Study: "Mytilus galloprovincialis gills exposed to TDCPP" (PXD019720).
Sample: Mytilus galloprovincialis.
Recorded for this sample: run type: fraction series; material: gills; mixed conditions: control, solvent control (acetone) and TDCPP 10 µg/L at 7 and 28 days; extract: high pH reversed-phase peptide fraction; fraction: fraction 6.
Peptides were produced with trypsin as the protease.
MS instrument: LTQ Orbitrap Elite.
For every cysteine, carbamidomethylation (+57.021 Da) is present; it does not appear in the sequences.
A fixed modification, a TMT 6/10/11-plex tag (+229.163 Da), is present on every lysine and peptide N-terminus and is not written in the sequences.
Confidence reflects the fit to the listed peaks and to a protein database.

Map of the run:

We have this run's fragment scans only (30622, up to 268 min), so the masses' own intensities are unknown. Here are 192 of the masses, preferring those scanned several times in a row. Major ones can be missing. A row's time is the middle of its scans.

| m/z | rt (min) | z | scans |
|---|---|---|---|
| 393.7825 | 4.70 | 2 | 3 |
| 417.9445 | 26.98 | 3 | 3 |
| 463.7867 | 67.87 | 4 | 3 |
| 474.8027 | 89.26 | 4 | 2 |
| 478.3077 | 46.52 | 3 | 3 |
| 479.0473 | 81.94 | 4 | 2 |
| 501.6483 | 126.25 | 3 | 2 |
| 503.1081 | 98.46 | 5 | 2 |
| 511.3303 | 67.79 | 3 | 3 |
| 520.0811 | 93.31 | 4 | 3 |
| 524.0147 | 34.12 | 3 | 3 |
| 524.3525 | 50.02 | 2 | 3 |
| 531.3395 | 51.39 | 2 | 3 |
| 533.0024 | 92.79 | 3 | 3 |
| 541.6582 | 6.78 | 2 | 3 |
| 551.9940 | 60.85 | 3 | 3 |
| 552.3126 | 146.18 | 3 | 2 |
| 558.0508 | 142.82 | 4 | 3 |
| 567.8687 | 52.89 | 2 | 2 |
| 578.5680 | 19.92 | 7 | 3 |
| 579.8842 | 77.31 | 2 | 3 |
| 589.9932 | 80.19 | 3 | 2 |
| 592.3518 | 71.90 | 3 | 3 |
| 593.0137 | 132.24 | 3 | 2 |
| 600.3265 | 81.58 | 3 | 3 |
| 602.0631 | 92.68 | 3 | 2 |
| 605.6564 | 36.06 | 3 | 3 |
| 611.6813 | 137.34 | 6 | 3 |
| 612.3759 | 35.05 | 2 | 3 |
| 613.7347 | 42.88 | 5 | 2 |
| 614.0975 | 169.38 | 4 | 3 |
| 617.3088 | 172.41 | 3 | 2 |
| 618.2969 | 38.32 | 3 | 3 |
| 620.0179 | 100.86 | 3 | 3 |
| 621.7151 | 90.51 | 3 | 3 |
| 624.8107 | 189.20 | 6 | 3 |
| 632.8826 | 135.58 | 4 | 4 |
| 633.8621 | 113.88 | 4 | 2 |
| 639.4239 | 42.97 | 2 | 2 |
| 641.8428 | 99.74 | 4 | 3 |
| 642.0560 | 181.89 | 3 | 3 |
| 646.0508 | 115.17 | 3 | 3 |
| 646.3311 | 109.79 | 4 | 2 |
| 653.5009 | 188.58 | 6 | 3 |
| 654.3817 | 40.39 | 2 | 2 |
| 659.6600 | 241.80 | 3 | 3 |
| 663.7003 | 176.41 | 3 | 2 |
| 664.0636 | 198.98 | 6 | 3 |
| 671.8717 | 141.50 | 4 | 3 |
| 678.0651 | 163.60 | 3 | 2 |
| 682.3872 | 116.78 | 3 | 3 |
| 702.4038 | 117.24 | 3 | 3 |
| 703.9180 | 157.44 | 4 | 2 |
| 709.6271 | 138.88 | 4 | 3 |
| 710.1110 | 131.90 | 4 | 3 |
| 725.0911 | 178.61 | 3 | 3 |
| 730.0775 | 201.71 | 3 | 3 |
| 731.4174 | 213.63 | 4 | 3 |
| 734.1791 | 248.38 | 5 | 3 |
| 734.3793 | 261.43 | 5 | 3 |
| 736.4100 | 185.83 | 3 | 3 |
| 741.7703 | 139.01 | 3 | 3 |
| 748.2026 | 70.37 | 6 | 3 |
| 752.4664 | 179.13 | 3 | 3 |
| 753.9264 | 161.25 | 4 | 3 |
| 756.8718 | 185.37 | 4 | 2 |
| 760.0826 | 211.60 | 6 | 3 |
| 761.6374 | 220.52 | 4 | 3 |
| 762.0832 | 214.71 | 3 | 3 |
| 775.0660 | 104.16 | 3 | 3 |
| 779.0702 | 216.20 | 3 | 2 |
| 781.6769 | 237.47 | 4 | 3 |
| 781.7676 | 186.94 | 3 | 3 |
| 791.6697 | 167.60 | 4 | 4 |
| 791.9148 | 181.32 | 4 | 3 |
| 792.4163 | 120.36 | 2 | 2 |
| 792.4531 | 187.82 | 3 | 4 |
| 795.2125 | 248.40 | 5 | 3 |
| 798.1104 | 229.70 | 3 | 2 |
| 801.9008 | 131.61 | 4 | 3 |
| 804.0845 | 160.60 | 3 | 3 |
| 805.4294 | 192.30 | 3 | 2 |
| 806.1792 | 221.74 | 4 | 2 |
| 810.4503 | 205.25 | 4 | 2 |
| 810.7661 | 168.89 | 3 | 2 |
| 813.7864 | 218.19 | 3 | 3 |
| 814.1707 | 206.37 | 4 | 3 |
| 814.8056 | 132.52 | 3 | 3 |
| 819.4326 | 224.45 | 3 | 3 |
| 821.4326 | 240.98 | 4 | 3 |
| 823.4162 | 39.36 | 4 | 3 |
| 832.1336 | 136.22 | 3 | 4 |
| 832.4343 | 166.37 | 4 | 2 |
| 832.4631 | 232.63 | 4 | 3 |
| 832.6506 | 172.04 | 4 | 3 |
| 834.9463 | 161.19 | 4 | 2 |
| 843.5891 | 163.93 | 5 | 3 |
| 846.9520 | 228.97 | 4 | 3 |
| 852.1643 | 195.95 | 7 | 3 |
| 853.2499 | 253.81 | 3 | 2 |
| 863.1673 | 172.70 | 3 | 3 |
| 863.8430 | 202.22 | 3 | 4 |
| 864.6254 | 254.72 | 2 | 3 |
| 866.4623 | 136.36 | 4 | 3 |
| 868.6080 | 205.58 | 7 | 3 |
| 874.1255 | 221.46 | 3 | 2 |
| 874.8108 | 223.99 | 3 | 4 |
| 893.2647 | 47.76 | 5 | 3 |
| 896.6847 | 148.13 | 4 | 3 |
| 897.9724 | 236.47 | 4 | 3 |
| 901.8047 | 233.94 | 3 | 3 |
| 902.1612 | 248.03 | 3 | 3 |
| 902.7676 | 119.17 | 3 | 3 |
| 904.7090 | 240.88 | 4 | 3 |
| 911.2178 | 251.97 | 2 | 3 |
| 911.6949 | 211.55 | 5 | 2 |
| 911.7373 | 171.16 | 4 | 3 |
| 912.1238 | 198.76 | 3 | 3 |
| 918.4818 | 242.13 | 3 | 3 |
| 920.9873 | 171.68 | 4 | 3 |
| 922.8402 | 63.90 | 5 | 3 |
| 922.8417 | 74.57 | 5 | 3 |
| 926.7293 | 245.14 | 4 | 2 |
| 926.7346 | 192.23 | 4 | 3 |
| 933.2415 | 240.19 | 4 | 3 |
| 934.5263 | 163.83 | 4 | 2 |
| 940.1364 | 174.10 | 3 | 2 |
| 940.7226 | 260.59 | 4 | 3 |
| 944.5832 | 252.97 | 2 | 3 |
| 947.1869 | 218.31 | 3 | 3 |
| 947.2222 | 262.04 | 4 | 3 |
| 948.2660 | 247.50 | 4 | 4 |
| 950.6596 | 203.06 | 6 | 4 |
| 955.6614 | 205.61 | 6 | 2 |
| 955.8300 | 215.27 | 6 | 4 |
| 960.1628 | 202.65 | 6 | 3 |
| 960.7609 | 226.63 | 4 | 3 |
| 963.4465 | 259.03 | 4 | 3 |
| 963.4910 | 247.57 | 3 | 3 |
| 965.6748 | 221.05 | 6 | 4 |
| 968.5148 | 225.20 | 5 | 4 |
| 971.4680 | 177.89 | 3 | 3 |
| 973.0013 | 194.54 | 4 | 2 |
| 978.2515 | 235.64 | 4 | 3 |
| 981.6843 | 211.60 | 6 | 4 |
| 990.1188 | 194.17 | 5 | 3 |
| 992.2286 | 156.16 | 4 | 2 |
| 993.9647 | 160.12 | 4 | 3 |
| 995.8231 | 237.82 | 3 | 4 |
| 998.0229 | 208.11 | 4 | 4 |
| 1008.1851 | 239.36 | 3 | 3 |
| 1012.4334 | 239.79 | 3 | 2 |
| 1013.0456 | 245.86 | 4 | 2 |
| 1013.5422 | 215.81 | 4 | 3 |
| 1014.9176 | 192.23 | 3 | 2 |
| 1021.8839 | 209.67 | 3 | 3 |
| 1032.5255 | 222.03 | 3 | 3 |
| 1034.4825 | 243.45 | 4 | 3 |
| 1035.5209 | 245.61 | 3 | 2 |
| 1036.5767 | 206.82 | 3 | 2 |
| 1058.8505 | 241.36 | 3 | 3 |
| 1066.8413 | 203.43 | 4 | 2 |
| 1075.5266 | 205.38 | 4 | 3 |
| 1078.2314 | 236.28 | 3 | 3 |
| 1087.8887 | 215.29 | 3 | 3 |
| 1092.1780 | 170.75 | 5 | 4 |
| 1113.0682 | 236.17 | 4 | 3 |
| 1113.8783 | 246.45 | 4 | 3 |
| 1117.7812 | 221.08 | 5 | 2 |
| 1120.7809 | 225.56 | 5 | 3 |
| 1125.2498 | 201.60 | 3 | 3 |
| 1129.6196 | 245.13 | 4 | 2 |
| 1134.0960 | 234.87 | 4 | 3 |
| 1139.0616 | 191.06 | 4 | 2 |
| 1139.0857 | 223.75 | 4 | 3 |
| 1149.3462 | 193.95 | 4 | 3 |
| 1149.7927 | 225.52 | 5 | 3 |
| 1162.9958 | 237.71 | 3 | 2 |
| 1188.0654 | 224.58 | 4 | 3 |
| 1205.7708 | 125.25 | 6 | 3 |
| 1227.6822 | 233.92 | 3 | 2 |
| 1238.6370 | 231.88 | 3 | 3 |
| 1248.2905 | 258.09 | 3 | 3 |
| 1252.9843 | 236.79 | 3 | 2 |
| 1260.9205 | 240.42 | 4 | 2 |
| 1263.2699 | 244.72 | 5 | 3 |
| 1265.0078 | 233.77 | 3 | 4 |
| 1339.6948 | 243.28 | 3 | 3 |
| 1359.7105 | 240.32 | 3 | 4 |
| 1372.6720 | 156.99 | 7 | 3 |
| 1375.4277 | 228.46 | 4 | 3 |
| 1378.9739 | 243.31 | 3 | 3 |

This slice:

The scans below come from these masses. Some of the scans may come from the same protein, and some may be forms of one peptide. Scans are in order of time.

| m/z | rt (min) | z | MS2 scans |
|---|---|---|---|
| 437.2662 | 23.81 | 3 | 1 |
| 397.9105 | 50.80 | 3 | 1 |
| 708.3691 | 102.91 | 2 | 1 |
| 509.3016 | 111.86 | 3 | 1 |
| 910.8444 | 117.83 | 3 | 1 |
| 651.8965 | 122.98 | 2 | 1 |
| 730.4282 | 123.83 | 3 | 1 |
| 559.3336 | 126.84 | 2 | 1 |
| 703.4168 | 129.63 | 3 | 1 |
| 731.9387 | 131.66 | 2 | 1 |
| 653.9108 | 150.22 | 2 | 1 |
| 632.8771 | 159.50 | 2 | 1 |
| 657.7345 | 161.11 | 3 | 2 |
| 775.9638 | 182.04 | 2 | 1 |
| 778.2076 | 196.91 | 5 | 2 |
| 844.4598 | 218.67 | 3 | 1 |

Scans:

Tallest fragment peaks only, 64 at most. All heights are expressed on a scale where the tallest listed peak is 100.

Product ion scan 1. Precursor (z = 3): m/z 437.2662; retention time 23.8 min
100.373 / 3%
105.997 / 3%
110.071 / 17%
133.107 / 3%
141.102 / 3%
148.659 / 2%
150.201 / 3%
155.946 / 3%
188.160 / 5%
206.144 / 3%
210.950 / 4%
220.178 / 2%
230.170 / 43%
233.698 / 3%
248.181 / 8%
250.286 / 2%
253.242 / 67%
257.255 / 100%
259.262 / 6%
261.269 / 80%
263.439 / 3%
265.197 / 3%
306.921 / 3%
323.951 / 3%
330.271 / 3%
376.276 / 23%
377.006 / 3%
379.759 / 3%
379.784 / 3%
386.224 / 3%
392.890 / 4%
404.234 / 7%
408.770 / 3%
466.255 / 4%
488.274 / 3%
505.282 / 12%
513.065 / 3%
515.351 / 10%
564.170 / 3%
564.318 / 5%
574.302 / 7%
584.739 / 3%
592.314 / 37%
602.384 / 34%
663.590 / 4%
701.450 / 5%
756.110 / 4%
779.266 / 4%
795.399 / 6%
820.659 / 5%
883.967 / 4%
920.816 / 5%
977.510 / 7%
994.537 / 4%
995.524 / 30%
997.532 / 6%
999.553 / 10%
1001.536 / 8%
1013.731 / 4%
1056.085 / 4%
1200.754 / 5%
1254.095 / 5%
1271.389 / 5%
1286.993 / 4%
Ion assignments:
| m/z | ion |
|---|---|
| 376.276 | y1 |
| 404.234 | b2 |
| 505.282 | b3 |
| 592.314 | b4 |
| 515.351 | y2-NH3 |
| 602.384 | y3-NH3 |
| 701.450 | y4-NH3 |
| 386.224 | b2-H2O |
| 574.302 | b4-H2O |
| 564.318 | a4 |
| 230.170 | cleaved tag |
Matches:
- SSTSVSRK	95%

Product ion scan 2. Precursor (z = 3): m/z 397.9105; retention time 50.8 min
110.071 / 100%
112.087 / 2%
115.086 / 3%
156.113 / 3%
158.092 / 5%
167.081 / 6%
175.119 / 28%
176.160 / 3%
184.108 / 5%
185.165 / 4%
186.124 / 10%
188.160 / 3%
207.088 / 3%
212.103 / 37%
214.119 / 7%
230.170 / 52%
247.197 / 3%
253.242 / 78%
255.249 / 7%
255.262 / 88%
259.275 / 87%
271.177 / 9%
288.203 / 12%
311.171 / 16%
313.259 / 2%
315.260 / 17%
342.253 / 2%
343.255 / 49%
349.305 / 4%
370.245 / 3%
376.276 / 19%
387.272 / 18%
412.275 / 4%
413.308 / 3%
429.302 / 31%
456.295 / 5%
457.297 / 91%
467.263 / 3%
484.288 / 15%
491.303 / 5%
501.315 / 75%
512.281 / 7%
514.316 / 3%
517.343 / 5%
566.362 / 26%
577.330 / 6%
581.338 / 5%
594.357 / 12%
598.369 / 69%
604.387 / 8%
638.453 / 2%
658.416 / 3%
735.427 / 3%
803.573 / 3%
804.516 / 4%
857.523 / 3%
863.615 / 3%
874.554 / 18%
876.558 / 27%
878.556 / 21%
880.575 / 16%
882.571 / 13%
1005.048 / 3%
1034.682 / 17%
Ion assignments:
| m/z | ion |
|---|---|
| 175.119 | y1 |
| 288.203 | y2 |
| 387.272 | y3 |
| 501.315 | y4 |
| 598.369 | y5 |
| 735.427 | y6 |
| 343.255 | b1 |
| 457.297 | b2 |
| 594.357 | b3 |
| 158.092 | y1-NH3 |
| 271.177 | y2-NH3 |
| 370.245 | y3-NH3 |
| 484.288 | y4-NH3 |
| 581.338 | y5-NH3 |
| 577.330 | b3-NH3 |
| 315.260 | a1 |
| 429.302 | a2 |
| 566.362 | a3 |
| 184.108 | internal PN-CO |
| 186.124 | internal NV-CO |
| 212.103 | internal PN |
| 214.119 | internal NV |
| 311.171 | internal PNV |
| 110.071 | imm. H |
| 112.087 | imm. R-NH3 |
| 230.170 | cleaved tag |
Matches:
- LNHPNVIR	98%

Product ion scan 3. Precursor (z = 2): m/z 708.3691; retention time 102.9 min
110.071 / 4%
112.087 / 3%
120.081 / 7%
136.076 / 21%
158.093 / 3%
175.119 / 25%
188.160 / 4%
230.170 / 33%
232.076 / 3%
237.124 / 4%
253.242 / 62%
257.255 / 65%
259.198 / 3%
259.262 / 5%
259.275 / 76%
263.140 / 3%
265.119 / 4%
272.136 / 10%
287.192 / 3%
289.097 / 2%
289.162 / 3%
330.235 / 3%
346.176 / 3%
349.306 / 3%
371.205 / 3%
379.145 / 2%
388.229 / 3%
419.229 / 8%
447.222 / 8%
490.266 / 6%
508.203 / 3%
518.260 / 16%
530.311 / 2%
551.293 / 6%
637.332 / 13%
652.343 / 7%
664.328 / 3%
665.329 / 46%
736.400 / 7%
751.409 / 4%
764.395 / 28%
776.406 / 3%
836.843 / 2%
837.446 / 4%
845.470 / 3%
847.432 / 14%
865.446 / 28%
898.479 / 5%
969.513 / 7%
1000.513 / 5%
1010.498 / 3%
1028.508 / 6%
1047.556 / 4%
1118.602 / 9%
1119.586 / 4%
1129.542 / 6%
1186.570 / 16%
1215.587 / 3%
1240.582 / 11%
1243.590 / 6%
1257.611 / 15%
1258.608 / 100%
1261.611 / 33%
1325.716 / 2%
Ion assignments:
| m/z | ion |
|---|---|
| 175.119 | y1 |
| 289.162 | y2 |
| 388.229 | y3 |
| 551.293 | y4 |
| 652.343 | y5 |
| 751.409 | y6 |
| 898.479 | y7 |
| 969.513 | y8 |
| 1129.542 | y9 |
| 287.192 | b1 |
| 447.222 | b2 |
| 518.260 | b3 |
| 665.329 | b4 |
| 764.395 | b5 |
| 865.446 | b6 |
| 1028.508 | b7 |
| 158.093 | y1-NH3 |
| 272.136 | y2-NH3 |
| 371.205 | y3-NH3 |
| 847.432 | b6-H2O |
| 1010.498 | b7-H2O |
| 259.198 | a1 |
| 419.229 | a2 |
| 490.266 | a3 |
| 637.332 | a4 |
| 736.400 | a5 |
| 837.446 | a6 |
| 1000.513 | a7 |
| 379.145 | internal CAF |
| 112.087 | imm. R-NH3 |
| 120.081 | imm. F |
| 136.076 | imm. Y |
| 230.170 | cleaved tag |
Matches:
- GCAFVTYVNR	99%

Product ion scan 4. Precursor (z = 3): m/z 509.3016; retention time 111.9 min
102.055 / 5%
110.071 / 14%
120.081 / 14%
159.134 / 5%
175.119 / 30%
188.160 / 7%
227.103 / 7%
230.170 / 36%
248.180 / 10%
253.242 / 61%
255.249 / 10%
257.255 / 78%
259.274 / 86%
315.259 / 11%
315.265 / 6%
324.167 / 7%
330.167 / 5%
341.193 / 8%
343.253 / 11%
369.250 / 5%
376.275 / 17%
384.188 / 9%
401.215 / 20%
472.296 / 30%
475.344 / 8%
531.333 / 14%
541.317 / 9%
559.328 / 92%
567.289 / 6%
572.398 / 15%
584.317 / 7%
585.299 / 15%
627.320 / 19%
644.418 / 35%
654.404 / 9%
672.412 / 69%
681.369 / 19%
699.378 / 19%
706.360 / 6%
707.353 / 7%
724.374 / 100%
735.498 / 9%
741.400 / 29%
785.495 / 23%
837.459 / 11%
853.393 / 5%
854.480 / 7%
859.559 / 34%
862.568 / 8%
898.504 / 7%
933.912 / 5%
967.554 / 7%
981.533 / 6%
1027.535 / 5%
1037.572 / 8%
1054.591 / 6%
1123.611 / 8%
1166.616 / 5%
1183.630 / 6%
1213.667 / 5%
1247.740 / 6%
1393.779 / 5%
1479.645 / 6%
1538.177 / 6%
Ion assignments:
| m/z | ion |
|---|---|
| 175.119 | y1 |
| 401.215 | y3 |
| 741.400 | y6 |
| 854.480 | y7 |
| 1054.591 | y9 |
| 343.253 | b1 |
| 472.296 | b2 |
| 559.328 | b3 |
| 672.412 | b4 |
| 785.495 | b5 |
| 384.188 | y3-NH3 |
| 627.320 | y5-NH3 |
| 724.374 | y6-NH3 |
| 837.459 | y7-NH3 |
| 1037.572 | y9-NH3 |
| 1166.616 | y10-NH3 |
| 541.317 | b3-H2O |
| 654.404 | b4-H2O |
| 315.259 | a1 |
| 531.333 | a3 |
| 644.418 | a4 |
| 227.103 | internal PE |
| 330.167 | internal ESL |
| 341.193 | internal PSR |
| 567.289 | internal PSRPE |
| 102.055 | imm. E |
| 230.170 | cleaved tag |
Matches:
- LESLLPSRPER	99%

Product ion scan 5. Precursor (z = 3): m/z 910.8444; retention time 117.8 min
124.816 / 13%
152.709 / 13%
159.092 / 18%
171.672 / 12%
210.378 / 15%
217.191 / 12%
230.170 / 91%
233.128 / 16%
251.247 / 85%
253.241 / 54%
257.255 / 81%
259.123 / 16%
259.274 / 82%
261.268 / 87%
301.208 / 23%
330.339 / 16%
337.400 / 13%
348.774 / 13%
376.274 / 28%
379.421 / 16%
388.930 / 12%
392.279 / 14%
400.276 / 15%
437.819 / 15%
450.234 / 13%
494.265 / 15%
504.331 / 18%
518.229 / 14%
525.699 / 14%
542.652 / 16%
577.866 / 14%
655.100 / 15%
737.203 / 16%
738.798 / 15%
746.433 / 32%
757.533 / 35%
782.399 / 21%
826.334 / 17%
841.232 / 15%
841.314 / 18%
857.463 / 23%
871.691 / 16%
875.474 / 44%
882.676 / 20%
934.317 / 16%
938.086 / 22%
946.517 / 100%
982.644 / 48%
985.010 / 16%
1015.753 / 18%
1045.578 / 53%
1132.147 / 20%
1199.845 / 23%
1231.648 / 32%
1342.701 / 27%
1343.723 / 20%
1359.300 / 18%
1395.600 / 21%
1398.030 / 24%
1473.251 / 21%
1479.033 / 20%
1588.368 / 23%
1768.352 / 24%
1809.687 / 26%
Ion assignments:
| m/z | ion |
|---|---|
| 376.274 | y1 |
| 504.331 | y2 |
| 746.433 | y4 |
| 875.474 | y5 |
| 946.517 | y6 |
| 1045.578 | y7 |
| 1231.648 | y8 |
| 301.208 | b1 |
| 400.276 | b2 |
| 757.533 | b3 |
| 982.644 | b5 |
| 857.463 | y5-H2O |
| 1342.701 | y9-NH3 |
| 159.092 | imm. W |
| 230.170 | cleaved tag |
Matches:
- AVKPQPYEQWVAENQQK	99%

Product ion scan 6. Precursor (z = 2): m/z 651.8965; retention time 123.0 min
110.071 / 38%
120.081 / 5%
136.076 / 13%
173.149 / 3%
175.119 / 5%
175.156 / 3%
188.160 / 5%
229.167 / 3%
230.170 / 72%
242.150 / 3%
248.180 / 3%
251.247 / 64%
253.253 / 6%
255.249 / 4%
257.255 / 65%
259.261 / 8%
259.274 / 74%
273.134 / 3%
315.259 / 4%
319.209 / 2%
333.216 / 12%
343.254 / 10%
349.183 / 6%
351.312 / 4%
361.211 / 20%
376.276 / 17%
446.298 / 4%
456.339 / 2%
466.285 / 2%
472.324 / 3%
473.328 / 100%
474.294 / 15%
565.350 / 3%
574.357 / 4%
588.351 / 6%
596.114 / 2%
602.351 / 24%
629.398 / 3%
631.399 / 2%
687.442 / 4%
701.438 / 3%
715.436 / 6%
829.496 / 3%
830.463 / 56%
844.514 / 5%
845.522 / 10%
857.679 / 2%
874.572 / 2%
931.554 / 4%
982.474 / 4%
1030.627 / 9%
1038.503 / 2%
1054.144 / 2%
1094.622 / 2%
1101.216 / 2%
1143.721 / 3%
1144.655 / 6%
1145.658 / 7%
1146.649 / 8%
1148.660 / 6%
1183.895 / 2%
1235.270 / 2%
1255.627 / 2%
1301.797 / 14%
Ion assignments:
| m/z | ion |
|---|---|
| 376.276 | y1 |
| 473.328 | y2 |
| 588.351 | y3 |
| 701.438 | y4 |
| 829.496 | y5 |
| 361.211 | b1 |
| 474.294 | b2 |
| 602.351 | b3 |
| 715.436 | b4 |
| 830.463 | b5 |
| 333.216 | a1 |
| 446.298 | a2 |
| 574.357 | a3 |
| 687.442 | a4 |
| 230.170 | cleaved tag |
Matches:
- MLQLDPK	99%

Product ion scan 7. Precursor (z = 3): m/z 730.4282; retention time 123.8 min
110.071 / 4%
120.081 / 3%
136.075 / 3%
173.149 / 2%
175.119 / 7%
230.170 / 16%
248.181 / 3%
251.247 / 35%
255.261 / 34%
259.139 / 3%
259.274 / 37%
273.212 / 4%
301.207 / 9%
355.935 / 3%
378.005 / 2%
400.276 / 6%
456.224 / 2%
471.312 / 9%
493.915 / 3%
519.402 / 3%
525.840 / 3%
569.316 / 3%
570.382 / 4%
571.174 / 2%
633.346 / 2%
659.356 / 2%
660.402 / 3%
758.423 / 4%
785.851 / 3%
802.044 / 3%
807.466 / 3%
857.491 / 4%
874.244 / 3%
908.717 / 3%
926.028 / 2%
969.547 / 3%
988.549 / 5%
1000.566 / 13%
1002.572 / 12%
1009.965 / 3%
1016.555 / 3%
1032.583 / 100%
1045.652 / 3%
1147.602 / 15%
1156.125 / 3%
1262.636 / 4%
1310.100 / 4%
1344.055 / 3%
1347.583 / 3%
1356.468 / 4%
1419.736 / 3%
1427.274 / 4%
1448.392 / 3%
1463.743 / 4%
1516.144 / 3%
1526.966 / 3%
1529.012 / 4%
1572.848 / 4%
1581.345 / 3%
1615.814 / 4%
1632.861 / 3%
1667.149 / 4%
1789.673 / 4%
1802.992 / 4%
Ion assignments:
| m/z | ion |
|---|---|
| 175.119 | y1 |
| 660.402 | y6 |
| 807.466 | y7 |
| 1032.583 | y9 |
| 1147.602 | y10 |
| 1262.636 | y11 |
| 301.207 | b1 |
| 400.276 | b2 |
| 471.312 | b3 |
| 570.382 | b4 |
| 259.139 | y2-NH3 |
| 273.212 | a1 |
| 120.081 | imm. F |
| 230.170 | cleaved tag |
Matches:
- AVAVKDDPQFTIAVTR	99%

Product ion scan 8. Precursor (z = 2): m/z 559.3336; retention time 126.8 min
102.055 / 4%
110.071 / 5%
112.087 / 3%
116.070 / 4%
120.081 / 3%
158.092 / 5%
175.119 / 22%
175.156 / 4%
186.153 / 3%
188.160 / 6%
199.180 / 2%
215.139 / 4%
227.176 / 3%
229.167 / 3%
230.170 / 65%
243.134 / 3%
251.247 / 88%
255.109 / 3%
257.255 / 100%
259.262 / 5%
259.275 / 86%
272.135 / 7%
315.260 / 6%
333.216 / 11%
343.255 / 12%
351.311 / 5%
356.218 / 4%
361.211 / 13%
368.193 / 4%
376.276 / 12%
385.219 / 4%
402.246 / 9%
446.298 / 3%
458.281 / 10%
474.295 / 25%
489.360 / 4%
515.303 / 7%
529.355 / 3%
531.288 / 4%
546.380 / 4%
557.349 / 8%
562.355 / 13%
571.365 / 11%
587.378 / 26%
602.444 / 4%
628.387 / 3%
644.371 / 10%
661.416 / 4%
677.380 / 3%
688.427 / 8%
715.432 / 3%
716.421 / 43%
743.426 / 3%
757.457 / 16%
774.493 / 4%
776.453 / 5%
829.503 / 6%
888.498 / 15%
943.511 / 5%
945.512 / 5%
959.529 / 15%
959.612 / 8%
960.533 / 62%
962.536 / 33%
Ion assignments:
| m/z | ion |
|---|---|
| 175.119 | y1 |
| 402.246 | y3 |
| 531.288 | y4 |
| 644.371 | y5 |
| 757.457 | y6 |
| 361.211 | b1 |
| 474.295 | b2 |
| 587.378 | b3 |
| 716.421 | b4 |
| 829.503 | b5 |
| 158.092 | y1-NH3 |
| 272.135 | y2-NH3 |
| 385.219 | y3-NH3 |
| 333.216 | a1 |
| 446.298 | a2 |
| 688.427 | a4 |
| 356.218 | internal LLE |
| 102.055 | imm. E |
| 112.087 | imm. R-NH3 |
| 230.170 | cleaved tag |
Matches:
- MLLELNR	99%

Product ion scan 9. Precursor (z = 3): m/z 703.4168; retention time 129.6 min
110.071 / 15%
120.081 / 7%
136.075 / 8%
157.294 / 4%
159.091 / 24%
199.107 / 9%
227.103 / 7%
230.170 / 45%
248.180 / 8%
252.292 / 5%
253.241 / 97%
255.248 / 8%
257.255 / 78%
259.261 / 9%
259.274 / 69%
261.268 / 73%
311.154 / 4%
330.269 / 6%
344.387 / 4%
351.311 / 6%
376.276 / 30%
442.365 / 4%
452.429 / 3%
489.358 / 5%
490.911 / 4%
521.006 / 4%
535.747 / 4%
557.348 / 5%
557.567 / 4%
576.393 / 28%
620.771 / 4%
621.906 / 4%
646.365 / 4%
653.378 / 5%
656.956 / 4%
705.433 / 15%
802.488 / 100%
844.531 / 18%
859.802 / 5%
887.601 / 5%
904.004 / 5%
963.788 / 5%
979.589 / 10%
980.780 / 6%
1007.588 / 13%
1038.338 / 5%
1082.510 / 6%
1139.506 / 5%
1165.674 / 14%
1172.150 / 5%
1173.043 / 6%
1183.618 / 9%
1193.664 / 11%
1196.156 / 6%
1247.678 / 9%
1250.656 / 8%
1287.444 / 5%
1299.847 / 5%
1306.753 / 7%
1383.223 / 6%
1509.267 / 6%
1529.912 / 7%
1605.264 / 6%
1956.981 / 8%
Ion assignments:
| m/z | ion |
|---|---|
| 376.276 | y1 |
| 489.358 | y2 |
| 576.393 | y3 |
| 705.433 | y4 |
| 802.488 | y5 |
| 844.531 | b3 |
| 1007.588 | b4 |
| 1193.664 | b5 |
| 1306.753 | b6 |
| 1247.678 | y8-NH3 |
| 979.589 | a4 |
| 1165.674 | a5 |
| 136.075 | imm. Y |
| 159.091 | imm. W |
| 230.170 | cleaved tag |
Matches:
- KQEYWIPESIK	99%

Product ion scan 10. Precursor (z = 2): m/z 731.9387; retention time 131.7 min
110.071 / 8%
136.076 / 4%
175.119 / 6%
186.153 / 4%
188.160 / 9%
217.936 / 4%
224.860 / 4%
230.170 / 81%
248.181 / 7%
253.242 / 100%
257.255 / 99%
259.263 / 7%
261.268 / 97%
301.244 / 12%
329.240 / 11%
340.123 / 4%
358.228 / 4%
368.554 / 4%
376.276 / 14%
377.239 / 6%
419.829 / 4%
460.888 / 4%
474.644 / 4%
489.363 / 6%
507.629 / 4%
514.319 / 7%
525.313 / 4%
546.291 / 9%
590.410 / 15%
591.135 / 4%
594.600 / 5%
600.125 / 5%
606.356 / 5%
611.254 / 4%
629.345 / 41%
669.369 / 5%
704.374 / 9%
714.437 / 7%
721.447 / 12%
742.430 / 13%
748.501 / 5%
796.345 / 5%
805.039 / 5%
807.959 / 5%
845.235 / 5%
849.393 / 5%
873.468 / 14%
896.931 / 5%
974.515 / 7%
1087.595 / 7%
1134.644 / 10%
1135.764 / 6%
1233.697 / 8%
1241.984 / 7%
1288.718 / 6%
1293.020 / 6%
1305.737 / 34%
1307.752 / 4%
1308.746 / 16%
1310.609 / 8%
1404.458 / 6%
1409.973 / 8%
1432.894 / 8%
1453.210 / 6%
Ion assignments:
| m/z | ion |
|---|---|
| 376.276 | y1 |
| 489.363 | y2 |
| 590.410 | y3 |
| 721.447 | y4 |
| 1134.644 | y8 |
| 329.240 | b1 |
| 514.319 | b3 |
| 629.345 | b4 |
| 742.430 | b5 |
| 873.468 | b6 |
| 974.515 | b7 |
| 1087.595 | b8 |
| 301.244 | a1 |
| 714.437 | a5 |
| 230.170 | cleaved tag |
Matches:
- VNADIMTIK	99%

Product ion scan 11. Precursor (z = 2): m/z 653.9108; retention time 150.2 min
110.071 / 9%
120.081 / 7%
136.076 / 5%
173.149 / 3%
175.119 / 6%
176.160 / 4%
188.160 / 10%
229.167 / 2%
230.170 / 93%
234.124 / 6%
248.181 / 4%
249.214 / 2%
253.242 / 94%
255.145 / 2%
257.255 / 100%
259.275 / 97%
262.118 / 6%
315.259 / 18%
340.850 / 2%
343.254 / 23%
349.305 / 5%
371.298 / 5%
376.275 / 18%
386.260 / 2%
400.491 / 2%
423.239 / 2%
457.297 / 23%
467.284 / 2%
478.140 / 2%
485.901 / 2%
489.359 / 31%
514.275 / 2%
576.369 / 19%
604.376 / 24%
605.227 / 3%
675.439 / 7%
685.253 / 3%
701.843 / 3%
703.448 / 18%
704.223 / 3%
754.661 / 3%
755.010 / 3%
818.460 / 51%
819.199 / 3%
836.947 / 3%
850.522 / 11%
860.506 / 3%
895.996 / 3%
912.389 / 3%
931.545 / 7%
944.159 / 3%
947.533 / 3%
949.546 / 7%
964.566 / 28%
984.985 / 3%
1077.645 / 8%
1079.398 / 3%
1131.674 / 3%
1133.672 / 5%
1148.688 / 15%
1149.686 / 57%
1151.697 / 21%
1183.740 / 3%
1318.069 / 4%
Ion assignments:
| m/z | ion |
|---|---|
| 376.275 | y1 |
| 489.359 | y2 |
| 703.448 | y4 |
| 850.522 | y5 |
| 964.566 | y6 |
| 343.254 | b1 |
| 457.297 | b2 |
| 818.460 | b5 |
| 931.545 | b6 |
| 947.533 | y6-NH3 |
| 315.259 | a1 |
| 576.369 | a3 |
| 120.081 | imm. F |
| 230.170 | cleaved tag |
Matches:
- INFVDLK	65%

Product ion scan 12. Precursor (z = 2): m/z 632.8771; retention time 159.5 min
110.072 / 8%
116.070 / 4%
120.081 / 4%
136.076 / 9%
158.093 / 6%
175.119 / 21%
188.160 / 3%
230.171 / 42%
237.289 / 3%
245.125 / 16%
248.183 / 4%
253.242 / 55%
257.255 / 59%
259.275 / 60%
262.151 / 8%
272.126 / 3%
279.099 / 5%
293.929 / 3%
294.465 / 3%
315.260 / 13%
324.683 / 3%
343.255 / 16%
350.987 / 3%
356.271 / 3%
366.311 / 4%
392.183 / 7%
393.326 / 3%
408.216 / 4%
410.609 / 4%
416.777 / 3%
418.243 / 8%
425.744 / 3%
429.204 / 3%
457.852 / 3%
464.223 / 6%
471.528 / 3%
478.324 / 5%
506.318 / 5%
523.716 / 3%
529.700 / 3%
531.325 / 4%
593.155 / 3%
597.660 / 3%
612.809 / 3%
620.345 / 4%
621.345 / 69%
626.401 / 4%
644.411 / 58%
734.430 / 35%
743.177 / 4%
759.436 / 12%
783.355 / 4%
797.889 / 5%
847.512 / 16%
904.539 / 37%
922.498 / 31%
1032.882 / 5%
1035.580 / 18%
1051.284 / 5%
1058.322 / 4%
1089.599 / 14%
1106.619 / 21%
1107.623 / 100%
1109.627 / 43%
Ion assignments:
| m/z | ion |
|---|---|
| 175.119 | y1 |
| 262.151 | y2 |
| 418.243 | y4 |
| 531.325 | y5 |
| 644.411 | y6 |
| 759.436 | y7 |
| 922.498 | y8 |
| 343.255 | b1 |
| 506.318 | b2 |
| 621.345 | b3 |
| 734.430 | b4 |
| 847.512 | b5 |
| 904.539 | b6 |
| 158.093 | y1-NH3 |
| 245.125 | y2-NH3 |
| 626.401 | y6-H2O |
| 315.260 | a1 |
| 478.324 | a2 |
| 279.099 | internal YD |
| 392.183 | internal YDI |
| 136.076 | imm. Y |
| 230.171 | cleaved tag |
Matches:
- LYDILGVSR	99%

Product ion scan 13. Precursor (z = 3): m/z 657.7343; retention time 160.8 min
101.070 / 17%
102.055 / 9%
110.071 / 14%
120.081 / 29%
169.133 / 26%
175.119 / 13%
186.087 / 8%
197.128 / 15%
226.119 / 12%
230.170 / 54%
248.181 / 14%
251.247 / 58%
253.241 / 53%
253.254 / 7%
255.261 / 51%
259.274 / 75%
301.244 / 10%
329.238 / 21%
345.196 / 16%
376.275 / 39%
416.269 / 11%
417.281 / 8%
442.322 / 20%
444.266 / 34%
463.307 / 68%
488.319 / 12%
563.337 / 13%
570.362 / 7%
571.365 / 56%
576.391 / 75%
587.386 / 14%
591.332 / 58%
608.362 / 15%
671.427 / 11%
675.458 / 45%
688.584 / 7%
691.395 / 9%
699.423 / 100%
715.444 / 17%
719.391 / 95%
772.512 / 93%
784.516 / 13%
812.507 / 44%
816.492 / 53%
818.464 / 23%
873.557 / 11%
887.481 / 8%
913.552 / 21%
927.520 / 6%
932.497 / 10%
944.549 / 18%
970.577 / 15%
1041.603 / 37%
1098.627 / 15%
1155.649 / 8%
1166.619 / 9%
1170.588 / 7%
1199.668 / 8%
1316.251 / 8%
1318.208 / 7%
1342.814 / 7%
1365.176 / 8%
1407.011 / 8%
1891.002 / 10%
Ion assignments:
| m/z | ion |
|---|---|
| 376.275 | y1 |
| 463.307 | y2 |
| 576.391 | y3 |
| 675.458 | y4 |
| 772.512 | y5 |
| 873.557 | y6 |
| 329.238 | b1 |
| 442.322 | b2 |
| 571.365 | b3 |
| 699.423 | b4 |
| 812.507 | b5 |
| 913.552 | b6 |
| 970.577 | b7 |
| 1098.627 | b8 |
| 1041.603 | y8-NH3 |
| 301.244 | a1 |
| 671.427 | a4 |
| 784.516 | a5 |
| 169.133 | internal PV-CO |
| 186.087 | internal GQ |
| 197.128 | internal PV |
| 101.070 | imm. Q |
| 102.055 | imm. E |
| 230.170 | cleaved tag |
Matches:
- VLEQLTGQTPVLSK	99%

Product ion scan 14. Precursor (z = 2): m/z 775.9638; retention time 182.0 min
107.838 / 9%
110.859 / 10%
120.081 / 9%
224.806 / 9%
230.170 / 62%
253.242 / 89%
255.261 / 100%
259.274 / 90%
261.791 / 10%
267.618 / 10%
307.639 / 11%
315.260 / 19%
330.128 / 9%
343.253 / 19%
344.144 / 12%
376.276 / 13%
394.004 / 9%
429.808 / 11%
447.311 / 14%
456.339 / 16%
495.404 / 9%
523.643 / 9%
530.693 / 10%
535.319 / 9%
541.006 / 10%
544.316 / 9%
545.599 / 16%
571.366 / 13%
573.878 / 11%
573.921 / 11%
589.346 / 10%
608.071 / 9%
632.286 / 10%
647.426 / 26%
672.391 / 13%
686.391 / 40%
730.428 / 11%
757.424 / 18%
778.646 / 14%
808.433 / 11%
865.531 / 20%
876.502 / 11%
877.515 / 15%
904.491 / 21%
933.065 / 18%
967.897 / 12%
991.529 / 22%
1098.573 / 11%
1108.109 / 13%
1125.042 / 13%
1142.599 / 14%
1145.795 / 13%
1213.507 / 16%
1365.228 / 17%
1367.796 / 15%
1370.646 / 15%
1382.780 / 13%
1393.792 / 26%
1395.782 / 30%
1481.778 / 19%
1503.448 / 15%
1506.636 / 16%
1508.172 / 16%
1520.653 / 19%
Ion assignments:
| m/z | ion |
|---|---|
| 376.276 | y1 |
| 447.311 | y2 |
| 647.426 | y4 |
| 865.531 | y6 |
| 343.253 | b1 |
| 456.339 | b2 |
| 571.366 | b3 |
| 686.391 | b4 |
| 757.424 | b5 |
| 904.491 | b6 |
| 991.529 | b7 |
| 315.260 | a1 |
| 876.502 | a6 |
| 344.144 | internal LDD |
| 120.081 | imm. F |
| 230.170 | cleaved tag |
Matches:
- LLDDAFSLAK	99%

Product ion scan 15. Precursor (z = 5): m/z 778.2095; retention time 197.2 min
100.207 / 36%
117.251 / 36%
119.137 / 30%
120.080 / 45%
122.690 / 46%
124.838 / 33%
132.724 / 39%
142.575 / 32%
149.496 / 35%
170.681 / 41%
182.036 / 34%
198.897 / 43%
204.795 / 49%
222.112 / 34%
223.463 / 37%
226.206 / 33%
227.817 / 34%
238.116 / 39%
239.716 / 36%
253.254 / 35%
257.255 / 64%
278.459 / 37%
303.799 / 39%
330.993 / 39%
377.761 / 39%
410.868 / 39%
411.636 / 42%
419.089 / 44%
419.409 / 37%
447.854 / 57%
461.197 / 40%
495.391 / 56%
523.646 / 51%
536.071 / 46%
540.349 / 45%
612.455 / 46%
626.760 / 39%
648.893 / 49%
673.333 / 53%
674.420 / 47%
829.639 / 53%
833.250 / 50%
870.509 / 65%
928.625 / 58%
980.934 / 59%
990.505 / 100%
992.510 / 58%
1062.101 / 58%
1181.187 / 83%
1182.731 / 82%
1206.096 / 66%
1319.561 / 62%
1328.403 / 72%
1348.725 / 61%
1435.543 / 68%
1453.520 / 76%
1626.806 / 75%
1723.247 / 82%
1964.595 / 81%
Ion assignments: none made
Matches: none found

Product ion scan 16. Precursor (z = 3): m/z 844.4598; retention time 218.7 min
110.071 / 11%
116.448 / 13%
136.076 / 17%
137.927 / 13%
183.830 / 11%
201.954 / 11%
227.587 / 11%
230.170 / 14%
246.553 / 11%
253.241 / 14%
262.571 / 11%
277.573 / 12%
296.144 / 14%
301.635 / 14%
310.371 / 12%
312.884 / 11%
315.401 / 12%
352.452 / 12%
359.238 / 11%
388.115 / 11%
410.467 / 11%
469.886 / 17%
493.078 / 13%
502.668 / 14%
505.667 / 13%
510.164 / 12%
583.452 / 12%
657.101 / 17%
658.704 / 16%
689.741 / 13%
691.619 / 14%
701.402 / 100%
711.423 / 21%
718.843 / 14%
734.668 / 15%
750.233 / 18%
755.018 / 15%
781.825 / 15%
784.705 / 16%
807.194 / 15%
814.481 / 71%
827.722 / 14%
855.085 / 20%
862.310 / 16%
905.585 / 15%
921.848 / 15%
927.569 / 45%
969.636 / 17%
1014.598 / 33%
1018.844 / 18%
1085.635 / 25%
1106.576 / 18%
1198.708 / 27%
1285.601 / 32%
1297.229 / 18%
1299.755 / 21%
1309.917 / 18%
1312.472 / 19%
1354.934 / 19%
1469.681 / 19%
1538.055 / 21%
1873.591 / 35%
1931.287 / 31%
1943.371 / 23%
Ion assignments:
| m/z | ion |
|---|---|
| 711.423 | y4 |
| 701.402 | b4 |
| 814.481 | b5 |
| 927.569 | b6 |
| 1014.598 | b7 |
| 1085.635 | b8 |
| 1198.708 | b9 |
| 1299.755 | b10 |
| 136.076 | imm. Y |
| 230.170 | cleaved tag |
Matches:
- LTEQLISAITGGDYEAYTK	90%

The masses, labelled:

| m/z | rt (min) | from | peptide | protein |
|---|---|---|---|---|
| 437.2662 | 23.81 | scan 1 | SSTSVSRK | Small ribosomal subunit protein eS19 (A0A8B6HL62) |
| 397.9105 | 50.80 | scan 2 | LNHPNVIR | Calcium/calmodulin-dependent protein kinase type IV (A0A8B6F0Y2) |
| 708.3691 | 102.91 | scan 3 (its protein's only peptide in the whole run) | GCAFVTYVNR | CUG-BP- and ETR3-like factor (A0A8B6HN67) (rests on one peptide) |
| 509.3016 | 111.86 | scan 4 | LESLLPSRPER | DnaJ homolog subfamily A member 2 (A0A8B6CJG7) |
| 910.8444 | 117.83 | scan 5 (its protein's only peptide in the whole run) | AVKPQPYEQWVAENQQK | Uncharacterized protein (A0A8B6G8A3) (rests on one peptide) |
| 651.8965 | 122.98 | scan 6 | MLQLDPK | Calcium/calmodulin-dependent protein kinase type IV (A0A8B6F0Y2) |
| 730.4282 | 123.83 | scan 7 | AVAVKDDPQFTIAVTR | DUF4200 domain-containing protein (A0A8B6DXH9) |
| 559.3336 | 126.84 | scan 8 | MLLELNR | DUF4200 domain-containing protein (A0A8B6DXH9) |
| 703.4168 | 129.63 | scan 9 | KQEYWIPESIK | Calcium/calmodulin-dependent protein kinase type IV (A0A8B6F0Y2) |
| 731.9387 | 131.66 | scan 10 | VNADIMTIK | DUF4200 domain-containing protein (A0A8B6DXH9) |
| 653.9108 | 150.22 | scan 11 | INFVDLK (uncertain) | Splicing factor, arginine/serine-rich 1/9 (A0A8B6C5Q8), if the peptide is right |
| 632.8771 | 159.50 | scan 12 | LYDILGVSR | DnaJ homolog subfamily A member 2 (A0A8B6CJG7) |
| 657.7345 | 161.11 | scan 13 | VLEQLTGQTPVLSK | Large subunit ribosomal protein L11e (A0A8B6DFD0) |
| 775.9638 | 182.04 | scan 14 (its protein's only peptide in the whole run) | LLDDAFSLAK | Uncharacterized protein (A0A8B6CRE2) (rests on one peptide) |
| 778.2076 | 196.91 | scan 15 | not assigned | - |
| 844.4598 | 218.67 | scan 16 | LTEQLISAITGGDYEAYTK | calcium/calmodulin-dependent protein kinase (A0A8B6CT41) |

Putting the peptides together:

- Scans 2, 6 and 9: 3 peptides of Calcium/calmodulin-dependent protein kinase type IV (MGAL_10B034650, A0A8B6F0Y2). These scans cover residues 5-15, 73-80 and 256-262 of its 337 residues.
- Scans 4 and 12: 2 peptides of DnaJ homolog subfamily A member 2 (MGAL_10B049415, A0A8B6CJG7). These scans cover residues 6-14 and 307-317 of its 367 residues.
- Scans 7, 8 and 10: 3 peptides of DUF4200 domain-containing protein (MGAL_10B056107, A0A8B6DXH9). These scans cover residues 123-138, 234-242 and 447-453 of its 581 residues.